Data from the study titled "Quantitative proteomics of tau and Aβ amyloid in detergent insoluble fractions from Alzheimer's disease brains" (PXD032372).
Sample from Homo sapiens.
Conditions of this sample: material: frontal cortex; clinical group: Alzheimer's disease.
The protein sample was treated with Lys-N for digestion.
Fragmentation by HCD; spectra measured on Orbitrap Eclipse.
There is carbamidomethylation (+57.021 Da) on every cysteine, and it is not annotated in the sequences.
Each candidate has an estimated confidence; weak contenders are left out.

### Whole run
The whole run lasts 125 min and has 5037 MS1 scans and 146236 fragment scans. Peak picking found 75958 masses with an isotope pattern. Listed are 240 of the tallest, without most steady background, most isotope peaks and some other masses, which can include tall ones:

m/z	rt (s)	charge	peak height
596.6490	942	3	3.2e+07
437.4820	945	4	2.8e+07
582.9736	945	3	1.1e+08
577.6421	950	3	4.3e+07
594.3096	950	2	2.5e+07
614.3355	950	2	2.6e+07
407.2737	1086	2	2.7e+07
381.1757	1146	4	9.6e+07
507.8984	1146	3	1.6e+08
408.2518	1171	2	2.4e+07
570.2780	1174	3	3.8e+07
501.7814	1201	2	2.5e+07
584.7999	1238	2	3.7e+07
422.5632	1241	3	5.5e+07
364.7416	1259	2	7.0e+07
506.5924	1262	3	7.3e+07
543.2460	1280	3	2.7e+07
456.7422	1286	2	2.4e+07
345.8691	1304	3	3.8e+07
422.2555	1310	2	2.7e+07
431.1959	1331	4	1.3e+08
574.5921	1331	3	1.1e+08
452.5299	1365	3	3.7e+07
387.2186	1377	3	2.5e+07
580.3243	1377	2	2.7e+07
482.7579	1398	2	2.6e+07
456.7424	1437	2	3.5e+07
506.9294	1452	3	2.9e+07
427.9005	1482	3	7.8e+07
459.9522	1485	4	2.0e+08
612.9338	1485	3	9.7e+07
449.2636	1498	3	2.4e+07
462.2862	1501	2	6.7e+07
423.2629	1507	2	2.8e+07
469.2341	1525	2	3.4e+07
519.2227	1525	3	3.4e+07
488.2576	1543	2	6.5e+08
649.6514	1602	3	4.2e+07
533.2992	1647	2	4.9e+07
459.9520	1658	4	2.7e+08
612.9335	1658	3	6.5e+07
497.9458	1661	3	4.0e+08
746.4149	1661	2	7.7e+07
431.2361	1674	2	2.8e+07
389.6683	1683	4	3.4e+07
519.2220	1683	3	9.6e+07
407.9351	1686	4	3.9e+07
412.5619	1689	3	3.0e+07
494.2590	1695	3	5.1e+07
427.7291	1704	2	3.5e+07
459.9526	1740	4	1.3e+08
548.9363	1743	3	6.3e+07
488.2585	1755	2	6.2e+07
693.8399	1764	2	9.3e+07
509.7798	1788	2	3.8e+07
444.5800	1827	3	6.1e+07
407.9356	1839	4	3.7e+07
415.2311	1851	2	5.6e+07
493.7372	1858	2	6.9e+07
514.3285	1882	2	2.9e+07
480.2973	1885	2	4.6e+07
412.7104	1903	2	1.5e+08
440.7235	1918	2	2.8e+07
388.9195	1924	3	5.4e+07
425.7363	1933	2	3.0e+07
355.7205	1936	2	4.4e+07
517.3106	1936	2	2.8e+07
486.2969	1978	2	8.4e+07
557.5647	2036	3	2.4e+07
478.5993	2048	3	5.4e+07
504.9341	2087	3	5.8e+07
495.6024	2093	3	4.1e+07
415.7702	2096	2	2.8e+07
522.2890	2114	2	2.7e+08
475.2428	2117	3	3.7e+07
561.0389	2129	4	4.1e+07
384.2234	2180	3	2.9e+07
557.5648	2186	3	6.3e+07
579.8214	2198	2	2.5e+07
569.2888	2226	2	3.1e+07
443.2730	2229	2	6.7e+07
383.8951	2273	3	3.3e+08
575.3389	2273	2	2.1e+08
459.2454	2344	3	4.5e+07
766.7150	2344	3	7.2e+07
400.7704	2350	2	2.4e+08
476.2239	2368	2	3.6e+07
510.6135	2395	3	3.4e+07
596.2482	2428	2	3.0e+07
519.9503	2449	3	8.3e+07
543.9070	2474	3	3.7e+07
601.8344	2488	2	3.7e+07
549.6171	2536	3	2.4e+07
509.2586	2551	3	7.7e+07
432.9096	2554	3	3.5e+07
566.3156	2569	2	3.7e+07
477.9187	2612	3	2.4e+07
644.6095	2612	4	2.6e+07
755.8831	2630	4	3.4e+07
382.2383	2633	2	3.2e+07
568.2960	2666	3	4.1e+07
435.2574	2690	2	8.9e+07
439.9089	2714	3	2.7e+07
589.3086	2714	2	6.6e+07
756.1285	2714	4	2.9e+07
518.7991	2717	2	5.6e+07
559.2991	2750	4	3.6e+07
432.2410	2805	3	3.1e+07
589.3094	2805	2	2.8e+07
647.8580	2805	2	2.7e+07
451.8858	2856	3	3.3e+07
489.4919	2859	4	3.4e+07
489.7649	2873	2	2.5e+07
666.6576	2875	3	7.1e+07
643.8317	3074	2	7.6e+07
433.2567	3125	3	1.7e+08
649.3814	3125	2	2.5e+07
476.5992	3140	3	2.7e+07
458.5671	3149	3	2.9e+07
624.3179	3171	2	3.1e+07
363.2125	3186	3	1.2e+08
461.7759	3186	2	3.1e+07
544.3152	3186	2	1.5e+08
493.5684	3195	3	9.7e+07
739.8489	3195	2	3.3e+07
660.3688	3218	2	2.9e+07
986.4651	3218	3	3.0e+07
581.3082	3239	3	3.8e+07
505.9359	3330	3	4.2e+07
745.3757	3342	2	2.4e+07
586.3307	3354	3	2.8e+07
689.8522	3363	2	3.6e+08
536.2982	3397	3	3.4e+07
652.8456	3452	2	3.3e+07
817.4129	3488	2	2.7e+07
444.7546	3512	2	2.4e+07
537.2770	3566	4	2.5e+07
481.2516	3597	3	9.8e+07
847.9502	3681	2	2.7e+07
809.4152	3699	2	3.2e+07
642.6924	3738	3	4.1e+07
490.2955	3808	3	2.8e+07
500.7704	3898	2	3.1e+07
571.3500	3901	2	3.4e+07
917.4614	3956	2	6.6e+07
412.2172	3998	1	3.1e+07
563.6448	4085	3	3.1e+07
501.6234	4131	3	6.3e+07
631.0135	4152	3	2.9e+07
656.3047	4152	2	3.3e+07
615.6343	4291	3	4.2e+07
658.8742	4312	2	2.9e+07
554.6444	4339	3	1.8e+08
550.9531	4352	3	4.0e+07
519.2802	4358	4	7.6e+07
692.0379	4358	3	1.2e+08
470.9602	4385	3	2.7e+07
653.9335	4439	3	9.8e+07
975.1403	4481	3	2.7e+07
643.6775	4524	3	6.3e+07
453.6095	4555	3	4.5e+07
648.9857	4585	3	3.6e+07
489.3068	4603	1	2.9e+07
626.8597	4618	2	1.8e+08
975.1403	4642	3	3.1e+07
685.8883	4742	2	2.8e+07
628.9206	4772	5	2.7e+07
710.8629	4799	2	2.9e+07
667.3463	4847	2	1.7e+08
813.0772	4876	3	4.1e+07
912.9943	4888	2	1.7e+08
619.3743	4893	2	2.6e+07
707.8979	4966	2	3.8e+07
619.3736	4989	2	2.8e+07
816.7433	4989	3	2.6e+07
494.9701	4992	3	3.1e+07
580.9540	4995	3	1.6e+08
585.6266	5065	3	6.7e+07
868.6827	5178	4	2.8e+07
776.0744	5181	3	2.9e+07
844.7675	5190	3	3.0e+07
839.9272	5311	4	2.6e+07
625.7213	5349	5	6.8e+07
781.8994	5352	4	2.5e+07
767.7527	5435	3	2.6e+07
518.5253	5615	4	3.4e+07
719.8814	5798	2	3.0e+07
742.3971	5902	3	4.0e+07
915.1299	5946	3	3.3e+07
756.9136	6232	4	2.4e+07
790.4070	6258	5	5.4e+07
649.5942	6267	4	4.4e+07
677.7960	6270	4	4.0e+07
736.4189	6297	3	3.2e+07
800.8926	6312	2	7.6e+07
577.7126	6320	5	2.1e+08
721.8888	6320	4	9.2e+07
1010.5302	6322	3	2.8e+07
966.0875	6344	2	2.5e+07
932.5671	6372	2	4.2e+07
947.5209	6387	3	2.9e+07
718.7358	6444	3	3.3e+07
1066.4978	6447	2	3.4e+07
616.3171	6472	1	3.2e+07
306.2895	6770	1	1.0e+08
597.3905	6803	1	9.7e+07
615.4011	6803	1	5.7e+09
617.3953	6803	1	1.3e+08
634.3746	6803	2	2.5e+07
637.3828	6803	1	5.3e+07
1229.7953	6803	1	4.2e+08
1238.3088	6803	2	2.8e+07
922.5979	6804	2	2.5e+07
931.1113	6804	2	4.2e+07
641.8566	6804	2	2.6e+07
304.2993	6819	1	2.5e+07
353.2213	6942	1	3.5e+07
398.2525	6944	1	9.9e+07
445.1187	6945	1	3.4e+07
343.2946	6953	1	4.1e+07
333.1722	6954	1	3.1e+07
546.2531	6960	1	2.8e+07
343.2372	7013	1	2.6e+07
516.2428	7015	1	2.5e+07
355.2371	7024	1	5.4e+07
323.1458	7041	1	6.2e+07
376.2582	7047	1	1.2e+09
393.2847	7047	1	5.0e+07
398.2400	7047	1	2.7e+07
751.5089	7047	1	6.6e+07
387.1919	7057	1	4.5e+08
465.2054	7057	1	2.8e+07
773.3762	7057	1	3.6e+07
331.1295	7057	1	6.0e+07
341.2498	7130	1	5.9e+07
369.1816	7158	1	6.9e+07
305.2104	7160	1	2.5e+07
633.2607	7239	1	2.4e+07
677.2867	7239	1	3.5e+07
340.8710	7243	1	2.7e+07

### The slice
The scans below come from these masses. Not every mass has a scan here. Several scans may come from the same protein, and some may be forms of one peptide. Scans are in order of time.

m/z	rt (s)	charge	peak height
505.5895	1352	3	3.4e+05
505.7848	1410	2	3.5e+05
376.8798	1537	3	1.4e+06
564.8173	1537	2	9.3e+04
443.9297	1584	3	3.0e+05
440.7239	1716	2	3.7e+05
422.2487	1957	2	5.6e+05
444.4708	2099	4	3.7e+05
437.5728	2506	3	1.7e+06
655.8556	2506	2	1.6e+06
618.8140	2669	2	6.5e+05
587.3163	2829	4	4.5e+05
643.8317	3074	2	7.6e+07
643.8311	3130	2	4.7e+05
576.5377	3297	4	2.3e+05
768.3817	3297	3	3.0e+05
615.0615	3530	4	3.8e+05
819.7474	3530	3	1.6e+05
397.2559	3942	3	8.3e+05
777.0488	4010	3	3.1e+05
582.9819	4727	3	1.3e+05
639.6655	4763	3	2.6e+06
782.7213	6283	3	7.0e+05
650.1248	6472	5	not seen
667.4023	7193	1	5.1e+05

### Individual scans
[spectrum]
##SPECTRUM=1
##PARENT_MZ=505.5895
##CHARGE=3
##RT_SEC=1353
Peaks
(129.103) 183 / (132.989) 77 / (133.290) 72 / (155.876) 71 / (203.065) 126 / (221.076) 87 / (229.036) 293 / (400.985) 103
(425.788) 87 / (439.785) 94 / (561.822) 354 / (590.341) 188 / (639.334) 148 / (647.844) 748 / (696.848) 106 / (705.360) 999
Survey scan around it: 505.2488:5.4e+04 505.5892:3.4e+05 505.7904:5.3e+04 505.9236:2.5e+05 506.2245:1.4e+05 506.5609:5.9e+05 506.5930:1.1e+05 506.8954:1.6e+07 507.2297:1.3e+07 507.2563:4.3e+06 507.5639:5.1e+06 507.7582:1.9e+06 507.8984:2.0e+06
Annotation:
221.076: y2 +DS
439.785: b8(2+)
561.822: b10(2+) +EN(deam)
590.341: b11(2+) +G
647.844: b12(2+) +D
705.360: b13(2+) +D
203.065: y2-H2O
639.334: b12-NH3(2+)
696.848: b13-NH3(2+)
Best match: KRLIRGPGEN(deam)GDDS (0.85)
Protein: Twinfilin-2 (TWF2, Q6IBS0)

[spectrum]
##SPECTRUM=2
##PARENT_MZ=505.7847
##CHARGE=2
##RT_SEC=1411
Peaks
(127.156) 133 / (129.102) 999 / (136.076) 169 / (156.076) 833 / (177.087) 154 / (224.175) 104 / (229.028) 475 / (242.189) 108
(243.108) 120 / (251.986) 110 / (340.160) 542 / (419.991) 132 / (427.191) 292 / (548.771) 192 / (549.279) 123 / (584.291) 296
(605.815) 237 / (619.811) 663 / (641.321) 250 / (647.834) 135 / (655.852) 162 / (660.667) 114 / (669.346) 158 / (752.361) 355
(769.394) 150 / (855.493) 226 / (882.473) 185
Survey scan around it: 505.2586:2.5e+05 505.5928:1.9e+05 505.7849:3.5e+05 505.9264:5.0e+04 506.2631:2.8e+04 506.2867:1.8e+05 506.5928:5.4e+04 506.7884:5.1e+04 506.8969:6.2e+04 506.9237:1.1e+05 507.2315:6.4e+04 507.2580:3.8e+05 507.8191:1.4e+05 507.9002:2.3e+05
Annotation:
156.076: y1 +H
243.108: y2 +S
340.160: y3 +P
427.191: y4 +S
641.321: y6 +TL
769.394: y7 +Q
882.473: y8 +L
242.189: b2 +KL
855.493: b8
752.361: y7-NH3
224.175: b2-H2O
Best match: KLQTLSPSH (0.99)
Protein: Zinc finger C2HC domain-containing protein 1A (ZC2HC1A, Q96GY0)

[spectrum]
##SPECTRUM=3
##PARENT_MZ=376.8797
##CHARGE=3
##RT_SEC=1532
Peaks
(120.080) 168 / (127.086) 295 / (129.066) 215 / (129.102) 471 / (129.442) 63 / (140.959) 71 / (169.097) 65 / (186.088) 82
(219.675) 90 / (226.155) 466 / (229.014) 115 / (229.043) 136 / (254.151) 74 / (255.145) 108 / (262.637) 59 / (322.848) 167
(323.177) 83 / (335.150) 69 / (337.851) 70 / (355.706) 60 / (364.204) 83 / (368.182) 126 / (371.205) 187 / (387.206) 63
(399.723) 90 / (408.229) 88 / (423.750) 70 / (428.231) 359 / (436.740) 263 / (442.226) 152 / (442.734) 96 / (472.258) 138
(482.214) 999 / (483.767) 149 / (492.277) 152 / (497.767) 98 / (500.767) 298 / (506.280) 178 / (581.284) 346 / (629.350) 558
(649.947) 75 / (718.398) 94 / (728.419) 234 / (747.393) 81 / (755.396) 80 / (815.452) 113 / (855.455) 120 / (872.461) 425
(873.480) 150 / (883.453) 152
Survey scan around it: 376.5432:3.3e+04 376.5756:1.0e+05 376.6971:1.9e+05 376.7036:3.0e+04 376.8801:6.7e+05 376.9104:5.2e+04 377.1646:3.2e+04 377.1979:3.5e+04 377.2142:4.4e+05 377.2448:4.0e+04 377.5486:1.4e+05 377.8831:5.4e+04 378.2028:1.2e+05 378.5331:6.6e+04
Annotation:
255.145: y2 +HV
629.350: y5 +FRA
728.419: y6 +V
815.452: y7 +S
408.229: y7(2+)
436.740: y8(2+) +G
472.258: y9(2+) +A
500.767: y10(2+) +G
506.280: b10(2+)
428.231: y8-NH3(2+)
169.097: b2-NH3
120.080: b3-H2O(2+)
497.767: b10-NH3(2+)
371.205: precursor-NH3(3+)
186.088: internal GAG
Best match: KGAGSVFRAHV (0.99)
Protein: Large ribosomal subunit protein uL2 (RPL8, P62917)

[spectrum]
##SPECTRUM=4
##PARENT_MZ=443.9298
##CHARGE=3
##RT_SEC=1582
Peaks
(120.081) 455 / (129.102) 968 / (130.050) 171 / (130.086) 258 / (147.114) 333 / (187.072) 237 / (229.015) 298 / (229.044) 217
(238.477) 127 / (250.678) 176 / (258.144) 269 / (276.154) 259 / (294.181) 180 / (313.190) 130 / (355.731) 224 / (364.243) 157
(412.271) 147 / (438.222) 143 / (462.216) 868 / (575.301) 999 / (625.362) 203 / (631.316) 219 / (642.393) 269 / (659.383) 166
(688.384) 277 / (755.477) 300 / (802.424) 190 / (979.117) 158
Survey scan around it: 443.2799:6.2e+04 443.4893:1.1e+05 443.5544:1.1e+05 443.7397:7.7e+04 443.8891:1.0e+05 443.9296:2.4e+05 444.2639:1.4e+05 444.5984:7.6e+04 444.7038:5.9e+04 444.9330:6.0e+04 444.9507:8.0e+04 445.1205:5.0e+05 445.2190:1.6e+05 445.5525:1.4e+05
Annotation:
147.114: y1 +K
276.154: y2 +E
462.216: y4 +GE
575.301: y5 +L
688.384: y6 +L
802.424: y7 +N
129.102: b2(2+) +KK
642.393: b6
755.477: b7 +L
130.086: y1-NH3
258.144: y2-H2O
625.362: b6-NH3
313.190: b6-NH3(2+)
187.072: internal GE
Best match: KKATVNLLGEEK (0.99)
Protein: Receptor expression-enhancing protein 5 (REEP5, Q00765)

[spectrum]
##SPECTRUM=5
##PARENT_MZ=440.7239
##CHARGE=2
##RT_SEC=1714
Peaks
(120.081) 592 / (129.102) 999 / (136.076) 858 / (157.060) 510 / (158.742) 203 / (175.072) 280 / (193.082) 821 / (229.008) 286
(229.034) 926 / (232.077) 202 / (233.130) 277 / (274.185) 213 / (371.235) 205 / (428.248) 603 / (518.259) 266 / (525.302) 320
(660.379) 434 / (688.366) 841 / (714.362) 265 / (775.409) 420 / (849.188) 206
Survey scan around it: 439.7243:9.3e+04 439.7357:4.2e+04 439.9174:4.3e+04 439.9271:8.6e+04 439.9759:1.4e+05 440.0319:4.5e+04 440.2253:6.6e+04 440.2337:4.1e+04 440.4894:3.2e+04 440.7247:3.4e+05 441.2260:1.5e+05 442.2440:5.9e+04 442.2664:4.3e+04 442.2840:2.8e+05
Annotation:
193.082: y2 +SS
371.235: b3 +KEL
428.248: b4 +G
525.302: b5 +P
688.366: b6 +Y
775.409: b7 +S
175.072: y2-H2O
136.076: Y immonium
Best match: KELGPYSS (0.99)
Protein: Calpain-2 catalytic subunit (CAPN2, P17655)

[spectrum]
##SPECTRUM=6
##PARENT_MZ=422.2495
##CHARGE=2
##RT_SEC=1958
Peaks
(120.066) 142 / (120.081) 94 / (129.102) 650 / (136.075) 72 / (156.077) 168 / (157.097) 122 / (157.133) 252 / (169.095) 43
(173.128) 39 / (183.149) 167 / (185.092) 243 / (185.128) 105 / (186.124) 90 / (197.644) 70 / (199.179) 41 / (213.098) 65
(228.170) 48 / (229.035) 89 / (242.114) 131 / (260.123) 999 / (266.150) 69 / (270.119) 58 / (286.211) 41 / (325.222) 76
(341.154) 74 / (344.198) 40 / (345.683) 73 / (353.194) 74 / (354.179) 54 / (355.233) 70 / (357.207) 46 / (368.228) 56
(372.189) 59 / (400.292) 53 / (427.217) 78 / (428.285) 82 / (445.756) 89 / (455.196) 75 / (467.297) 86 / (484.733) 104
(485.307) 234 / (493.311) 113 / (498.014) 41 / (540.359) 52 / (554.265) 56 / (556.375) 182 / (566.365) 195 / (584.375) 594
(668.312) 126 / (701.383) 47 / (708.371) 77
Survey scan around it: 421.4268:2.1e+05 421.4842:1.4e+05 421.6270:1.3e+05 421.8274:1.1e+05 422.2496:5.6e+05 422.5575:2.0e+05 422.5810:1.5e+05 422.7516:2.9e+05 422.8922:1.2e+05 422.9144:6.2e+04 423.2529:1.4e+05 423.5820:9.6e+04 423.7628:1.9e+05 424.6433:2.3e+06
Annotation:
260.123: y3 +PSG
428.285: b4
485.307: b5 +G
584.375: b6 +V
242.114: y3-H2O
467.297: b5-H2O
566.365: b6-H2O
400.292: a4
355.233: internal VVGV
Best match: KTVVGVPSG (0.90)
Protein: Zinc finger C2HC domain-containing protein 1A (ZC2HC1A, Q96GY0)

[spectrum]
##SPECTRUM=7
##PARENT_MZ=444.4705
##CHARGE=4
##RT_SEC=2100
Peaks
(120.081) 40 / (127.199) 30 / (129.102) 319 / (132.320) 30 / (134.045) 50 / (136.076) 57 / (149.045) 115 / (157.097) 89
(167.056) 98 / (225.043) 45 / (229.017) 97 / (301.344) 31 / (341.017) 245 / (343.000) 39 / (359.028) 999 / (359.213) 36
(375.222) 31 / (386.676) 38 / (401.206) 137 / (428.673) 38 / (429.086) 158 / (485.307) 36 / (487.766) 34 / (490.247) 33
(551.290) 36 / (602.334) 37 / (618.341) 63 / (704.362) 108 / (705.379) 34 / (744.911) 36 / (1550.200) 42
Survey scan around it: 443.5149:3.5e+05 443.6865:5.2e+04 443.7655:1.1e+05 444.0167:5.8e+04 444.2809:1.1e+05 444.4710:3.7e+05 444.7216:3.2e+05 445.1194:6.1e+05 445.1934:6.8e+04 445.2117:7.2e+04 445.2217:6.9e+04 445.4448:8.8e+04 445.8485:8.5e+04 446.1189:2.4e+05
Annotation:
134.045: y1 +D
375.222: y3 +LK
490.247: y4 +D
618.341: y5 +K
359.213: y6(2+) +V
Best match: KHESQM(ox)DSVVKDLKD (0.90)
Protein: Receptor expression-enhancing protein 5 (REEP5, Q00765)

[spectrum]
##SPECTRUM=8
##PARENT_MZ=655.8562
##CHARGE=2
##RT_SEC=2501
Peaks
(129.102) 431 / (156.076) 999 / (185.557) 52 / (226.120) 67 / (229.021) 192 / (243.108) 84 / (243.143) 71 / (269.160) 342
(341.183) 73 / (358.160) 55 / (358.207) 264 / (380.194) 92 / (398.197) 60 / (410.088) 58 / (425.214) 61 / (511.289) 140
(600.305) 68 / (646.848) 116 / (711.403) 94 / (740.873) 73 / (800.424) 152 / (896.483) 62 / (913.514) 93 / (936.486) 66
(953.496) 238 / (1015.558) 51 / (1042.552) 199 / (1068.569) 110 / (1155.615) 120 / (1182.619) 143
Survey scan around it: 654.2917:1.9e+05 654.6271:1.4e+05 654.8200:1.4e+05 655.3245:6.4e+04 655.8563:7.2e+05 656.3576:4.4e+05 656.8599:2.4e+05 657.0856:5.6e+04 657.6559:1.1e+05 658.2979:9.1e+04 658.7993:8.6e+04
Annotation:
156.076: y1 +H
269.160: y2 +L
398.197: y3 +E
511.289: y4 +L
1068.569: y10
243.143: b3 +GKG
800.424: b9
913.514: b10 +L
1042.552: b11 +E
1155.615: b12 +L
380.194: y3-H2O
226.120: b3-NH3
896.483: b10-NH3
646.848: precursor-H2O(2+)
Best match: GKGLSVGSNLELH (0.90)

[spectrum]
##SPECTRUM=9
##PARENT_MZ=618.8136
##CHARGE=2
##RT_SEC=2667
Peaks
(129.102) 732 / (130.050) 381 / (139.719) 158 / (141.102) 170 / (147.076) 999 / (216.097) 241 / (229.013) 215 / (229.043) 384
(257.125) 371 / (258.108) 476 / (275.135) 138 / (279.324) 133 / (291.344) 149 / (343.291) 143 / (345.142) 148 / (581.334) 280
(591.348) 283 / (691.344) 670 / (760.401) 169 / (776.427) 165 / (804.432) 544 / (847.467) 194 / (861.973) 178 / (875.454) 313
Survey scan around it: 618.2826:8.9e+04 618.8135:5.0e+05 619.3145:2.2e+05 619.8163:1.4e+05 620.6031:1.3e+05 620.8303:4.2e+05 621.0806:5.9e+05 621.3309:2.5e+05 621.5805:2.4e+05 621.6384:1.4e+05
Annotation:
147.076: y1 +Q
275.135: y2 +Q
691.344: b6
804.432: b7 +L
875.454: b8 +A
130.050: y1-NH3
257.125: y2-H2O
258.108: y2-NH3
345.142: y3-NH3
776.427: a7
847.467: a8
216.097: internal SQ
Best match: KQDTFALASQQ (0.99)
Protein: 3-ketoacyl-CoA thiolase, peroxisomal (ACAA1, P09110)

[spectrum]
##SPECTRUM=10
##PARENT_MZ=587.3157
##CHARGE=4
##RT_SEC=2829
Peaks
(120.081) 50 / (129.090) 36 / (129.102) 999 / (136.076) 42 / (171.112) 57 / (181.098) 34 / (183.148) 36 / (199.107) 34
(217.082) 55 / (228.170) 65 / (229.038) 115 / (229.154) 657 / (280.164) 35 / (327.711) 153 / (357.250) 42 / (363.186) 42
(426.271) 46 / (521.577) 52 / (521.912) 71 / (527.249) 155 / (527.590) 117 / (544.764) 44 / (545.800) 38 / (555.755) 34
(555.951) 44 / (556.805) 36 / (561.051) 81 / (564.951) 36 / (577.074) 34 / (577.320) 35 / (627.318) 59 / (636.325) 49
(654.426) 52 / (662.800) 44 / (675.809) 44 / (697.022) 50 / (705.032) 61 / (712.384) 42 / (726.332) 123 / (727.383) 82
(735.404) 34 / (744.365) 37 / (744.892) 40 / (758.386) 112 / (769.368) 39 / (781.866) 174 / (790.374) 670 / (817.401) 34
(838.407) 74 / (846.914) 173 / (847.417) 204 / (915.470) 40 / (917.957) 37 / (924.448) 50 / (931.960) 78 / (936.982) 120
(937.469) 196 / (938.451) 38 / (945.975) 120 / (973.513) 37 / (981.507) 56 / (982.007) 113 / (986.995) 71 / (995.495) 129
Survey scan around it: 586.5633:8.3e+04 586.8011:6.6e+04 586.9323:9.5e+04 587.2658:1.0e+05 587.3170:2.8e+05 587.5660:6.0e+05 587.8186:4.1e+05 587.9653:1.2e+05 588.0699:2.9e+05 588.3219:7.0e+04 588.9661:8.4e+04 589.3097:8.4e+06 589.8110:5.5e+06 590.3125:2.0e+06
Annotation:
229.154: y2 +PL
357.250: y3 +K
654.426: y6 +PTV
327.711: y6(2+)
790.374: b14(2+)
527.249: b14(3+)
846.914: b15(2+) +I
564.951: b15(3+)
945.975: b17(2+) +PT
995.495: b18(2+) +V
781.866: b14-NH3(2+)
838.407: b15-NH3(2+)
937.469: b17-NH3(2+)
986.995: b18-NH3(2+)
171.112: internal PT-CO
181.098: internal PT-H2O
199.107: internal PT
217.082: internal TD
228.170: internal VK
426.271: internal PTVK
120.081: F immonium
847.417: b15(2+)+i
Best match: KTFDSSRQRAEGTDIPTVKPL (0.90)
Protein: Zinc finger C2HC domain-containing protein 1A (ZC2HC1A, Q96GY0)

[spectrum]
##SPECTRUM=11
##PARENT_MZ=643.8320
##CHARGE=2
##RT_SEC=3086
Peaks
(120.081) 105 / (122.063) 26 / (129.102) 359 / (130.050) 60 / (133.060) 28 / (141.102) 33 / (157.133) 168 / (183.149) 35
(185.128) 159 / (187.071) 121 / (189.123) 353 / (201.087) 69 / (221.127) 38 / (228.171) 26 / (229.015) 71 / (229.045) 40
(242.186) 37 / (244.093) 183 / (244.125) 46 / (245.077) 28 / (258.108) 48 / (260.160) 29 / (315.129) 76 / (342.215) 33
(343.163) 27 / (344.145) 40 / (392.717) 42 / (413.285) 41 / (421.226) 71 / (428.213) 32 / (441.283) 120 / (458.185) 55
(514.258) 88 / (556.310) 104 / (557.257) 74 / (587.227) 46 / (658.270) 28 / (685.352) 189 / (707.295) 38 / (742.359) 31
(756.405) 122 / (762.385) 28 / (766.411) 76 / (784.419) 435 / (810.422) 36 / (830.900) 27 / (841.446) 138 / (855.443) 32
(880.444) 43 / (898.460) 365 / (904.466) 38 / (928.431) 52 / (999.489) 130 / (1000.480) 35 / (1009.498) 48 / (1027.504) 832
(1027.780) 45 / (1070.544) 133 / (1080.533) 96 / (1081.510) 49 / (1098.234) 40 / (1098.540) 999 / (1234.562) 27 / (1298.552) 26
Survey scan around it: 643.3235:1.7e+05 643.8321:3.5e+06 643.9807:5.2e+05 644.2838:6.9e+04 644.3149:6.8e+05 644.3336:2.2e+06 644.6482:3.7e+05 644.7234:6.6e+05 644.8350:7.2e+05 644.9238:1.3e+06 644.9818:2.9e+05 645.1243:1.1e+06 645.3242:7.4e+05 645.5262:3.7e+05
Annotation:
189.123: y2 +LG
260.160: y3 +A
228.171: b2 +KV
342.215: b3 +N
441.283: b4 +V
556.310: b5 +D
685.352: b6 +E
784.419: b7 +V
392.717: b7(2+)
841.446: b8 +G
421.226: b8(2+)
898.460: b9 +G
1027.504: b10 +E
514.258: b10(2+)
1098.540: b11 +A
428.213: y5-H2O
766.411: b7-H2O
880.444: b9-H2O
1009.498: b10-H2O
1080.533: b11-H2O
1081.510: b11-NH3
413.285: a4
1070.544: a11
157.133: internal AL-CO
185.128: internal AL
187.071: internal GE
201.087: internal EA
244.093: internal GGE
245.077: internal DE
258.108: internal GEA
315.129: internal GGEA
343.163: internal EVGG
344.145: internal VDE
Best match: KVNVDEVGGEALG (0.90)

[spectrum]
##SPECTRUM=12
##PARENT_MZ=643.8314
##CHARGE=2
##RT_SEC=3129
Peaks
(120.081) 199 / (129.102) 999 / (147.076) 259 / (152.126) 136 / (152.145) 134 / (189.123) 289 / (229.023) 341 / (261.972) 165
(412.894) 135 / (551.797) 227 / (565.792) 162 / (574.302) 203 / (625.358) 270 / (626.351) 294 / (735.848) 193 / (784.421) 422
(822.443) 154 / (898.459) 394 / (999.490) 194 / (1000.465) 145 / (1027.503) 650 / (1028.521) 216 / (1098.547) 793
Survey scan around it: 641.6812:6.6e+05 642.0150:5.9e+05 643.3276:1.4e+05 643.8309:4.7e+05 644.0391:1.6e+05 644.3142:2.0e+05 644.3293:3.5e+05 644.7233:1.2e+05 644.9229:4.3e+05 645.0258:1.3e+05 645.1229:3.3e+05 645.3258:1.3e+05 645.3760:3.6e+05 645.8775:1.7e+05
Same precursor as scan 11. The peaks in common include that scan's b7, b9, b10, b11 and y2.
Annotation:
189.123: y2 +LG
784.421: b7
898.459: b9 +GG
1027.503: b10 +E
1098.547: b11 +A
Best match: KVNVDEVGGEALG (0.90)

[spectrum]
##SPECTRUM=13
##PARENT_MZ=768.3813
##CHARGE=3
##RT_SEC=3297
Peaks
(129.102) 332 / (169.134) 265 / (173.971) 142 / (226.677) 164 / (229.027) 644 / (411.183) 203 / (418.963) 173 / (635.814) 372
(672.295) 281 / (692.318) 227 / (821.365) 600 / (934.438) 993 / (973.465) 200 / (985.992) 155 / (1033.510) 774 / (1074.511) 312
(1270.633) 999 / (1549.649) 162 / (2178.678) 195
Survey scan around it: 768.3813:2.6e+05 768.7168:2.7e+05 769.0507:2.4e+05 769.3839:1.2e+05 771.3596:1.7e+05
Annotation:
672.295: y6
973.465: y9 +TTV
1074.511: y10 +T
1270.633: y12 +PV
635.814: y12(2+)
692.318: b6
821.365: b7 +E
411.183: b7(2+)
934.438: b8 +I
1033.510: b9 +V
Best match: KGCFQAEIVPVTTTVHDDKGT (0.90)
Protein: 3-ketoacyl-CoA thiolase, peroxisomal (ACAA1, P09110)

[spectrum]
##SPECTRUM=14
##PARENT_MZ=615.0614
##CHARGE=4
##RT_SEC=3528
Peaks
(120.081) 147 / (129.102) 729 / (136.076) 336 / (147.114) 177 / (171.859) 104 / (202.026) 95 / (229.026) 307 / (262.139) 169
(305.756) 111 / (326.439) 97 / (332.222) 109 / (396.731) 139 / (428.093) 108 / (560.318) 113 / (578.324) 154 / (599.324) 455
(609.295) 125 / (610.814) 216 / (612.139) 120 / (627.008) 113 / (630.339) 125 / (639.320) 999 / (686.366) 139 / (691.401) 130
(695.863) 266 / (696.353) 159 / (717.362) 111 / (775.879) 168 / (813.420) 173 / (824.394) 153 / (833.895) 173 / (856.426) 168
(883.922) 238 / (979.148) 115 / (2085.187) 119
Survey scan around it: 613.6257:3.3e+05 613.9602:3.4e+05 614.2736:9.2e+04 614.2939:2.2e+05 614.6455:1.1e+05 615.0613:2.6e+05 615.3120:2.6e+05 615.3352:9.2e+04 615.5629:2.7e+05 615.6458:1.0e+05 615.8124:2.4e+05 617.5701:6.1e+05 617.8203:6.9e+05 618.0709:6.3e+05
Annotation:
147.114: y1 +K
262.139: y2 +D
610.814: y11(2+)
639.320: y12(2+) +G
695.863: y13(2+) +I
775.879: y14(2+) +C
883.922: y16(2+) +TD
578.324: b6
691.401: b7 +L
396.731: b8(2+) +T
129.102: y1-H2O
824.394: y15-H2O(2+)
560.318: b6-H2O
Best match: KAPPPSLTDCIGTVDSRAESIDK (0.90)
Protein: Charged multivesicular body protein 5 (CHMP5, Q9NZZ3)

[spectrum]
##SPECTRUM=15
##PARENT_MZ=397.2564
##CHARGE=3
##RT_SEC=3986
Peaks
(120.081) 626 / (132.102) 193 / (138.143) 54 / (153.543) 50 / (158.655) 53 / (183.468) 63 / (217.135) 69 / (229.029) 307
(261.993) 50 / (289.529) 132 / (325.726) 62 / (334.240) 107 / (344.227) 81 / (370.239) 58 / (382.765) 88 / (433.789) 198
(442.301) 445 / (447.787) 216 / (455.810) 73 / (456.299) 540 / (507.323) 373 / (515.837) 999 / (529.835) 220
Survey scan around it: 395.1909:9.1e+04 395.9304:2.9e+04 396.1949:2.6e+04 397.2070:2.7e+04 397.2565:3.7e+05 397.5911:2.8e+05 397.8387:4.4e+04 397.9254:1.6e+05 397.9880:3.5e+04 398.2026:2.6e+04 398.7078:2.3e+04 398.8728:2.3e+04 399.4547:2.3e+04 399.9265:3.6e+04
Annotation:
132.102: y1 +L
334.240: b5(2+)
382.765: b6(2+) +P
456.299: b7(2+) +F
529.835: b8(2+) +F
325.726: b5-NH3(2+)
447.787: b7-NH3(2+)
120.081: F immonium
Best match: KRIIRPFFL (0.85)
Protein: Receptor expression-enhancing protein 5 (REEP5, Q00765)

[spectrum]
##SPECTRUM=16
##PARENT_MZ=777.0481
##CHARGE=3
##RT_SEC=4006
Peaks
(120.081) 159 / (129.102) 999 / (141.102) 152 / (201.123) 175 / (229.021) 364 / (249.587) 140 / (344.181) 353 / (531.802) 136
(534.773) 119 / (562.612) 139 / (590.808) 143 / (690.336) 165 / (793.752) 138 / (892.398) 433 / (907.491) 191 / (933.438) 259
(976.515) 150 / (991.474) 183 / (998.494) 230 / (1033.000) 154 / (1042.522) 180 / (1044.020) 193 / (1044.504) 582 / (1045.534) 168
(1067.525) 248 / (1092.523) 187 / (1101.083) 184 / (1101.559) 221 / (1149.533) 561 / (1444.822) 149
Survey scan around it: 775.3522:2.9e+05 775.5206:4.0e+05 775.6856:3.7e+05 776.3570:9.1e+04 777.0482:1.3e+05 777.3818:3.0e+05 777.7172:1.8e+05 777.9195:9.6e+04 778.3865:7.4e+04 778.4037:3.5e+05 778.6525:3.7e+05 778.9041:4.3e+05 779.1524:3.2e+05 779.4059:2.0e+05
Annotation:
690.336: y6
892.398: y8 +DS
991.474: y9 +V
1092.523: y10 +T
1149.533: y11 +G
907.491: b9
1067.525: b10 +C
590.808: b11(2+) +I
998.494: b19(2+)
1033.000: b20-H2O(2+)
Best match: KAPPPSLTDCIGTVDSRAESID (0.90)
Protein: Charged multivesicular body protein 5 (CHMP5, Q9NZZ3)

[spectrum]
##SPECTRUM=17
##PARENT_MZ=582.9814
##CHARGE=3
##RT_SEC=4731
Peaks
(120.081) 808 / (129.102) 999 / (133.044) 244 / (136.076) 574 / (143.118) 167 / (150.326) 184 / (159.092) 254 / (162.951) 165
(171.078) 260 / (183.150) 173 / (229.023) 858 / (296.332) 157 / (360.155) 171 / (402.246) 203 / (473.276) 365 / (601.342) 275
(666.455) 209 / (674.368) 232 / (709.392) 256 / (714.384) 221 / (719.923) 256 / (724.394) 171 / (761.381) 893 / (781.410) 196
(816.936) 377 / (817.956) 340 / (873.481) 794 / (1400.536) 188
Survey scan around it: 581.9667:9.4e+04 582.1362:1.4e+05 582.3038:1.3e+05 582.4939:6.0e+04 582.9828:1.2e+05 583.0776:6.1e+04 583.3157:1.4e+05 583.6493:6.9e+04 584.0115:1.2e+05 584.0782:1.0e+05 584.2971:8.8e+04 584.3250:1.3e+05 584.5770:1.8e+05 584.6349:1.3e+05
Annotation:
402.246: y3 +LNR
473.276: y4 +A
601.342: y5 +Q
761.381: y6 +C
873.481: b8
709.392: b7-NH3
120.081: F immonium
133.044: C(cam) immonium
Best match: KLLEAGNFICQALNR (0.90)
Protein: Hydroxymethylglutaryl-CoA lyase, mitochondrial (HMGCL, P35914)

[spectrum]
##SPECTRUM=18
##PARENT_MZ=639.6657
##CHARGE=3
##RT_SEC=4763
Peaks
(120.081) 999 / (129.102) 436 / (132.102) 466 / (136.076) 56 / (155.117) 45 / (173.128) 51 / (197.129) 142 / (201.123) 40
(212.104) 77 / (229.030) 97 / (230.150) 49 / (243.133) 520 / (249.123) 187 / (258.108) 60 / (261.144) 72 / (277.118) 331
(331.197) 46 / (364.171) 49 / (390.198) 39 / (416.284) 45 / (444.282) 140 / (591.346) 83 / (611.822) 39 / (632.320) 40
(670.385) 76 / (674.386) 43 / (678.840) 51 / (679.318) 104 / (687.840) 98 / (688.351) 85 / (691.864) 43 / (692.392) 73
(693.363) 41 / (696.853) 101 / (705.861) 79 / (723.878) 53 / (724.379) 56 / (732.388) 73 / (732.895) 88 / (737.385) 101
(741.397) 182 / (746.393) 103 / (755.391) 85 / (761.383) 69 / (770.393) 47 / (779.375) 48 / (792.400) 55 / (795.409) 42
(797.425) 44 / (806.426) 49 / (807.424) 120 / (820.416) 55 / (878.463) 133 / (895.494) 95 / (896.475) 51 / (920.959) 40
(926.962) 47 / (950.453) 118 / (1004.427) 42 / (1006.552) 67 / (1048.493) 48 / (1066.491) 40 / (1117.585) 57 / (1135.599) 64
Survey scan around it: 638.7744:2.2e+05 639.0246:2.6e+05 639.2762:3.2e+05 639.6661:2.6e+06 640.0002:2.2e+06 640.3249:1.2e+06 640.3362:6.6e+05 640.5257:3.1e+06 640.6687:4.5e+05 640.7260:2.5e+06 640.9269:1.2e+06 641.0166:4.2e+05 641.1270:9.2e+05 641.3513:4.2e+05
Annotation:
132.102: y1 +L
261.144: y2 +E
230.150: b2 +KT
331.197: b3 +T
444.282: b4 +I
591.346: b5 +F
692.392: b6 +T
807.424: b7 +D
878.463: b8 +A
1006.552: b9 +K
1135.599: b10 +E
611.822: b11(2+) +S
705.861: b13(2+) +ST
755.391: b14(2+) +V
243.133: y2-H2O
390.198: y3-H2O
674.386: b6-H2O
1117.585: b10-H2O
696.853: b13-H2O(2+)
746.393: b14-H2O(2+)
820.416: b15-NH3(2+)
416.284: a4
173.128: internal TV-CO
201.123: internal TV
249.123: internal FT
277.118: internal FE
120.081: F immonium
Best match: KTTIFTDAKESSTVFEL (0.99)
Protein: Elongin-B (ELOB, Q15370)

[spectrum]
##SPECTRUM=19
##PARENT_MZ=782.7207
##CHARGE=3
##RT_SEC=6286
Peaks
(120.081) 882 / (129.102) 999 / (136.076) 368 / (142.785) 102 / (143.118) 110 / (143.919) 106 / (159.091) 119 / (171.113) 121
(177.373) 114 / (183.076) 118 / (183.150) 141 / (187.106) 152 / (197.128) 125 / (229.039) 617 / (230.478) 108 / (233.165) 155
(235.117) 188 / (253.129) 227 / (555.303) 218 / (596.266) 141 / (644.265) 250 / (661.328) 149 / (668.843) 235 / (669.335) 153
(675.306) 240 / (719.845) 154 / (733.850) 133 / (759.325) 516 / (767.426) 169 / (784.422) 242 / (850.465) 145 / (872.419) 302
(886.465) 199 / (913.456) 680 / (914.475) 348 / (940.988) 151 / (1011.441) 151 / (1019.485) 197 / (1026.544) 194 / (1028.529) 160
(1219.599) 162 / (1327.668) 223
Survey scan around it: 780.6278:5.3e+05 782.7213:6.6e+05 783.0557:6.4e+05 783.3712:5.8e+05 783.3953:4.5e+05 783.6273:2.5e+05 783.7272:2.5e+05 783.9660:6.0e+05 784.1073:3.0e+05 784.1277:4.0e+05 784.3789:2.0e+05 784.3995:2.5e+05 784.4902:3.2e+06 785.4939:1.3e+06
Annotation:
253.129: y2 +HP
596.266: y5 +DEV
759.325: y6 +Y
872.419: y7 +L
1019.485: y8 +F
784.422: b8
913.456: b9 +E
1026.544: b10 +L
1327.668: b13 +TAE
235.117: y2-H2O
555.303: b11-H2O(2+)
143.118: internal IG-CO
171.113: internal IG
120.081: F immonium
136.076: Y immonium
Best match: KIEIGDGAELTAEFLYDEVHP (0.90)
Protein: Twinfilin-2 (TWF2, Q6IBS0)

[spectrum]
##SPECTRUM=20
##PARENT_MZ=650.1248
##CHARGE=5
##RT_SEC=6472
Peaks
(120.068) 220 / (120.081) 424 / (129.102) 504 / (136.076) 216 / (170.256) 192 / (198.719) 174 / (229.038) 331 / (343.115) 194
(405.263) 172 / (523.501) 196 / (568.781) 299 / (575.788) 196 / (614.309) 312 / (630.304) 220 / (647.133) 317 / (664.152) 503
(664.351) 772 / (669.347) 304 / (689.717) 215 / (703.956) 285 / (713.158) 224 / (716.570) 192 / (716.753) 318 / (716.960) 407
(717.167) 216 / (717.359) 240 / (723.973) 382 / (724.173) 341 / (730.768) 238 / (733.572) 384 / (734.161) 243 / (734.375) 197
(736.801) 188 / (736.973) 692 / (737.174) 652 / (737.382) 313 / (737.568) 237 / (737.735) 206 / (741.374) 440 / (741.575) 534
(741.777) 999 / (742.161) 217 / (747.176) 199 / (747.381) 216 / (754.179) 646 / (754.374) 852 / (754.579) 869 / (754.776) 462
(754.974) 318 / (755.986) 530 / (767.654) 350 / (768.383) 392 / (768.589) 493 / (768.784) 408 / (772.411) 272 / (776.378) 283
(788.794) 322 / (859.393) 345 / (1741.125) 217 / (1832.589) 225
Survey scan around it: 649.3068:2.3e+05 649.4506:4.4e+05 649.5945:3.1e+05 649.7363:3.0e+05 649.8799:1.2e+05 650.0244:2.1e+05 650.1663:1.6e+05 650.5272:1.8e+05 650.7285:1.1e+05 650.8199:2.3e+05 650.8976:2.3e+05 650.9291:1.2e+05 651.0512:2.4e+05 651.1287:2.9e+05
Annotation: no assignments
Best match: no peptide assigned

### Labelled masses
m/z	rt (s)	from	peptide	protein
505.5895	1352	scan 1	KRLIRGPGEN(deam)GDDS	TWF2
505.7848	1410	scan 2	KLQTLSPSH	ZC2HC1A
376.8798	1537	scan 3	KGAGSVFRAHV	RPL8
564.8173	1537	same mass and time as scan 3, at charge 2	KGAGSVFRAHV	RPL8
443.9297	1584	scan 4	KKATVNLLGEEK	REEP5
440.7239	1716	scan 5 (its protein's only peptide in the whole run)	KELGPYSS	CAPN2 (rests on one peptide)
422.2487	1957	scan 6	KTVVGVPSG	ZC2HC1A
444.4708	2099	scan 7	KHESQM(ox)DSVVKDLKD	REEP5
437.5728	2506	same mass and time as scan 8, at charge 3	GKGLSVGSNLELH	-
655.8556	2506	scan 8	GKGLSVGSNLELH	-
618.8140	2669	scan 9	KQDTFALASQQ	ACAA1
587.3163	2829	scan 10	KTFDSSRQRAEGTDIPTVKPL	ZC2HC1A
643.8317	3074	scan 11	KVNVDEVGGEALG	-
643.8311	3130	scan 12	KVNVDEVGGEALG	-
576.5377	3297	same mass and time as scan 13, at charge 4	KGCFQAEIVPVTTTVHDDKGT	ACAA1
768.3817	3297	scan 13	KGCFQAEIVPVTTTVHDDKGT	ACAA1
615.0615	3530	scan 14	KAPPPSLTDCIGTVDSRAESIDK	CHMP5
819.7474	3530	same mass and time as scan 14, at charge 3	KAPPPSLTDCIGTVDSRAESIDK	CHMP5
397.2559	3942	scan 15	KRIIRPFFL	REEP5
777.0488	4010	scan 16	KAPPPSLTDCIGTVDSRAESID	CHMP5
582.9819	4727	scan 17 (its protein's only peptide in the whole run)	KLLEAGNFICQALNR	HMGCL (rests on one peptide)
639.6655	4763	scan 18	KTTIFTDAKESSTVFEL	ELOB
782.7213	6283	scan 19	KIEIGDGAELTAEFLYDEVHP	TWF2
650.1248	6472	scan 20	unknown	-
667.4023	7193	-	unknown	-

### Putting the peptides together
- Scans 1 and 19: 2 peptides of Twinfilin-2 (TWF2, Q6IBS0). These scans cover residues 294-314 and 336-349 of its 349 residues.
- Scans 2, 6 and 10: 3 peptides of Zinc finger C2HC domain-containing protein 1A (ZC2HC1A, Q96GY0). These scans cover residues 47-67, 198-206 and 218-226 of its 325 residues.
- Scans 4, 7 and 15: 3 peptides of Receptor expression-enhancing protein 5 (REEP5, Q00765). These scans cover residues 138-161 and 175-186 of its 189 residues.
- Scans 9 and 13: 2 peptides of 3-ketoacyl-CoA thiolase, peroxisomal (ACAA1, P09110). These scans cover residues 198-208 and 216-236 of its 424 residues.
- Scans 14 and 16: 2 peptides of Charged multivesicular body protein 5 (CHMP5, Q9NZZ3). These scans cover residues 11-33 of its 219 residues.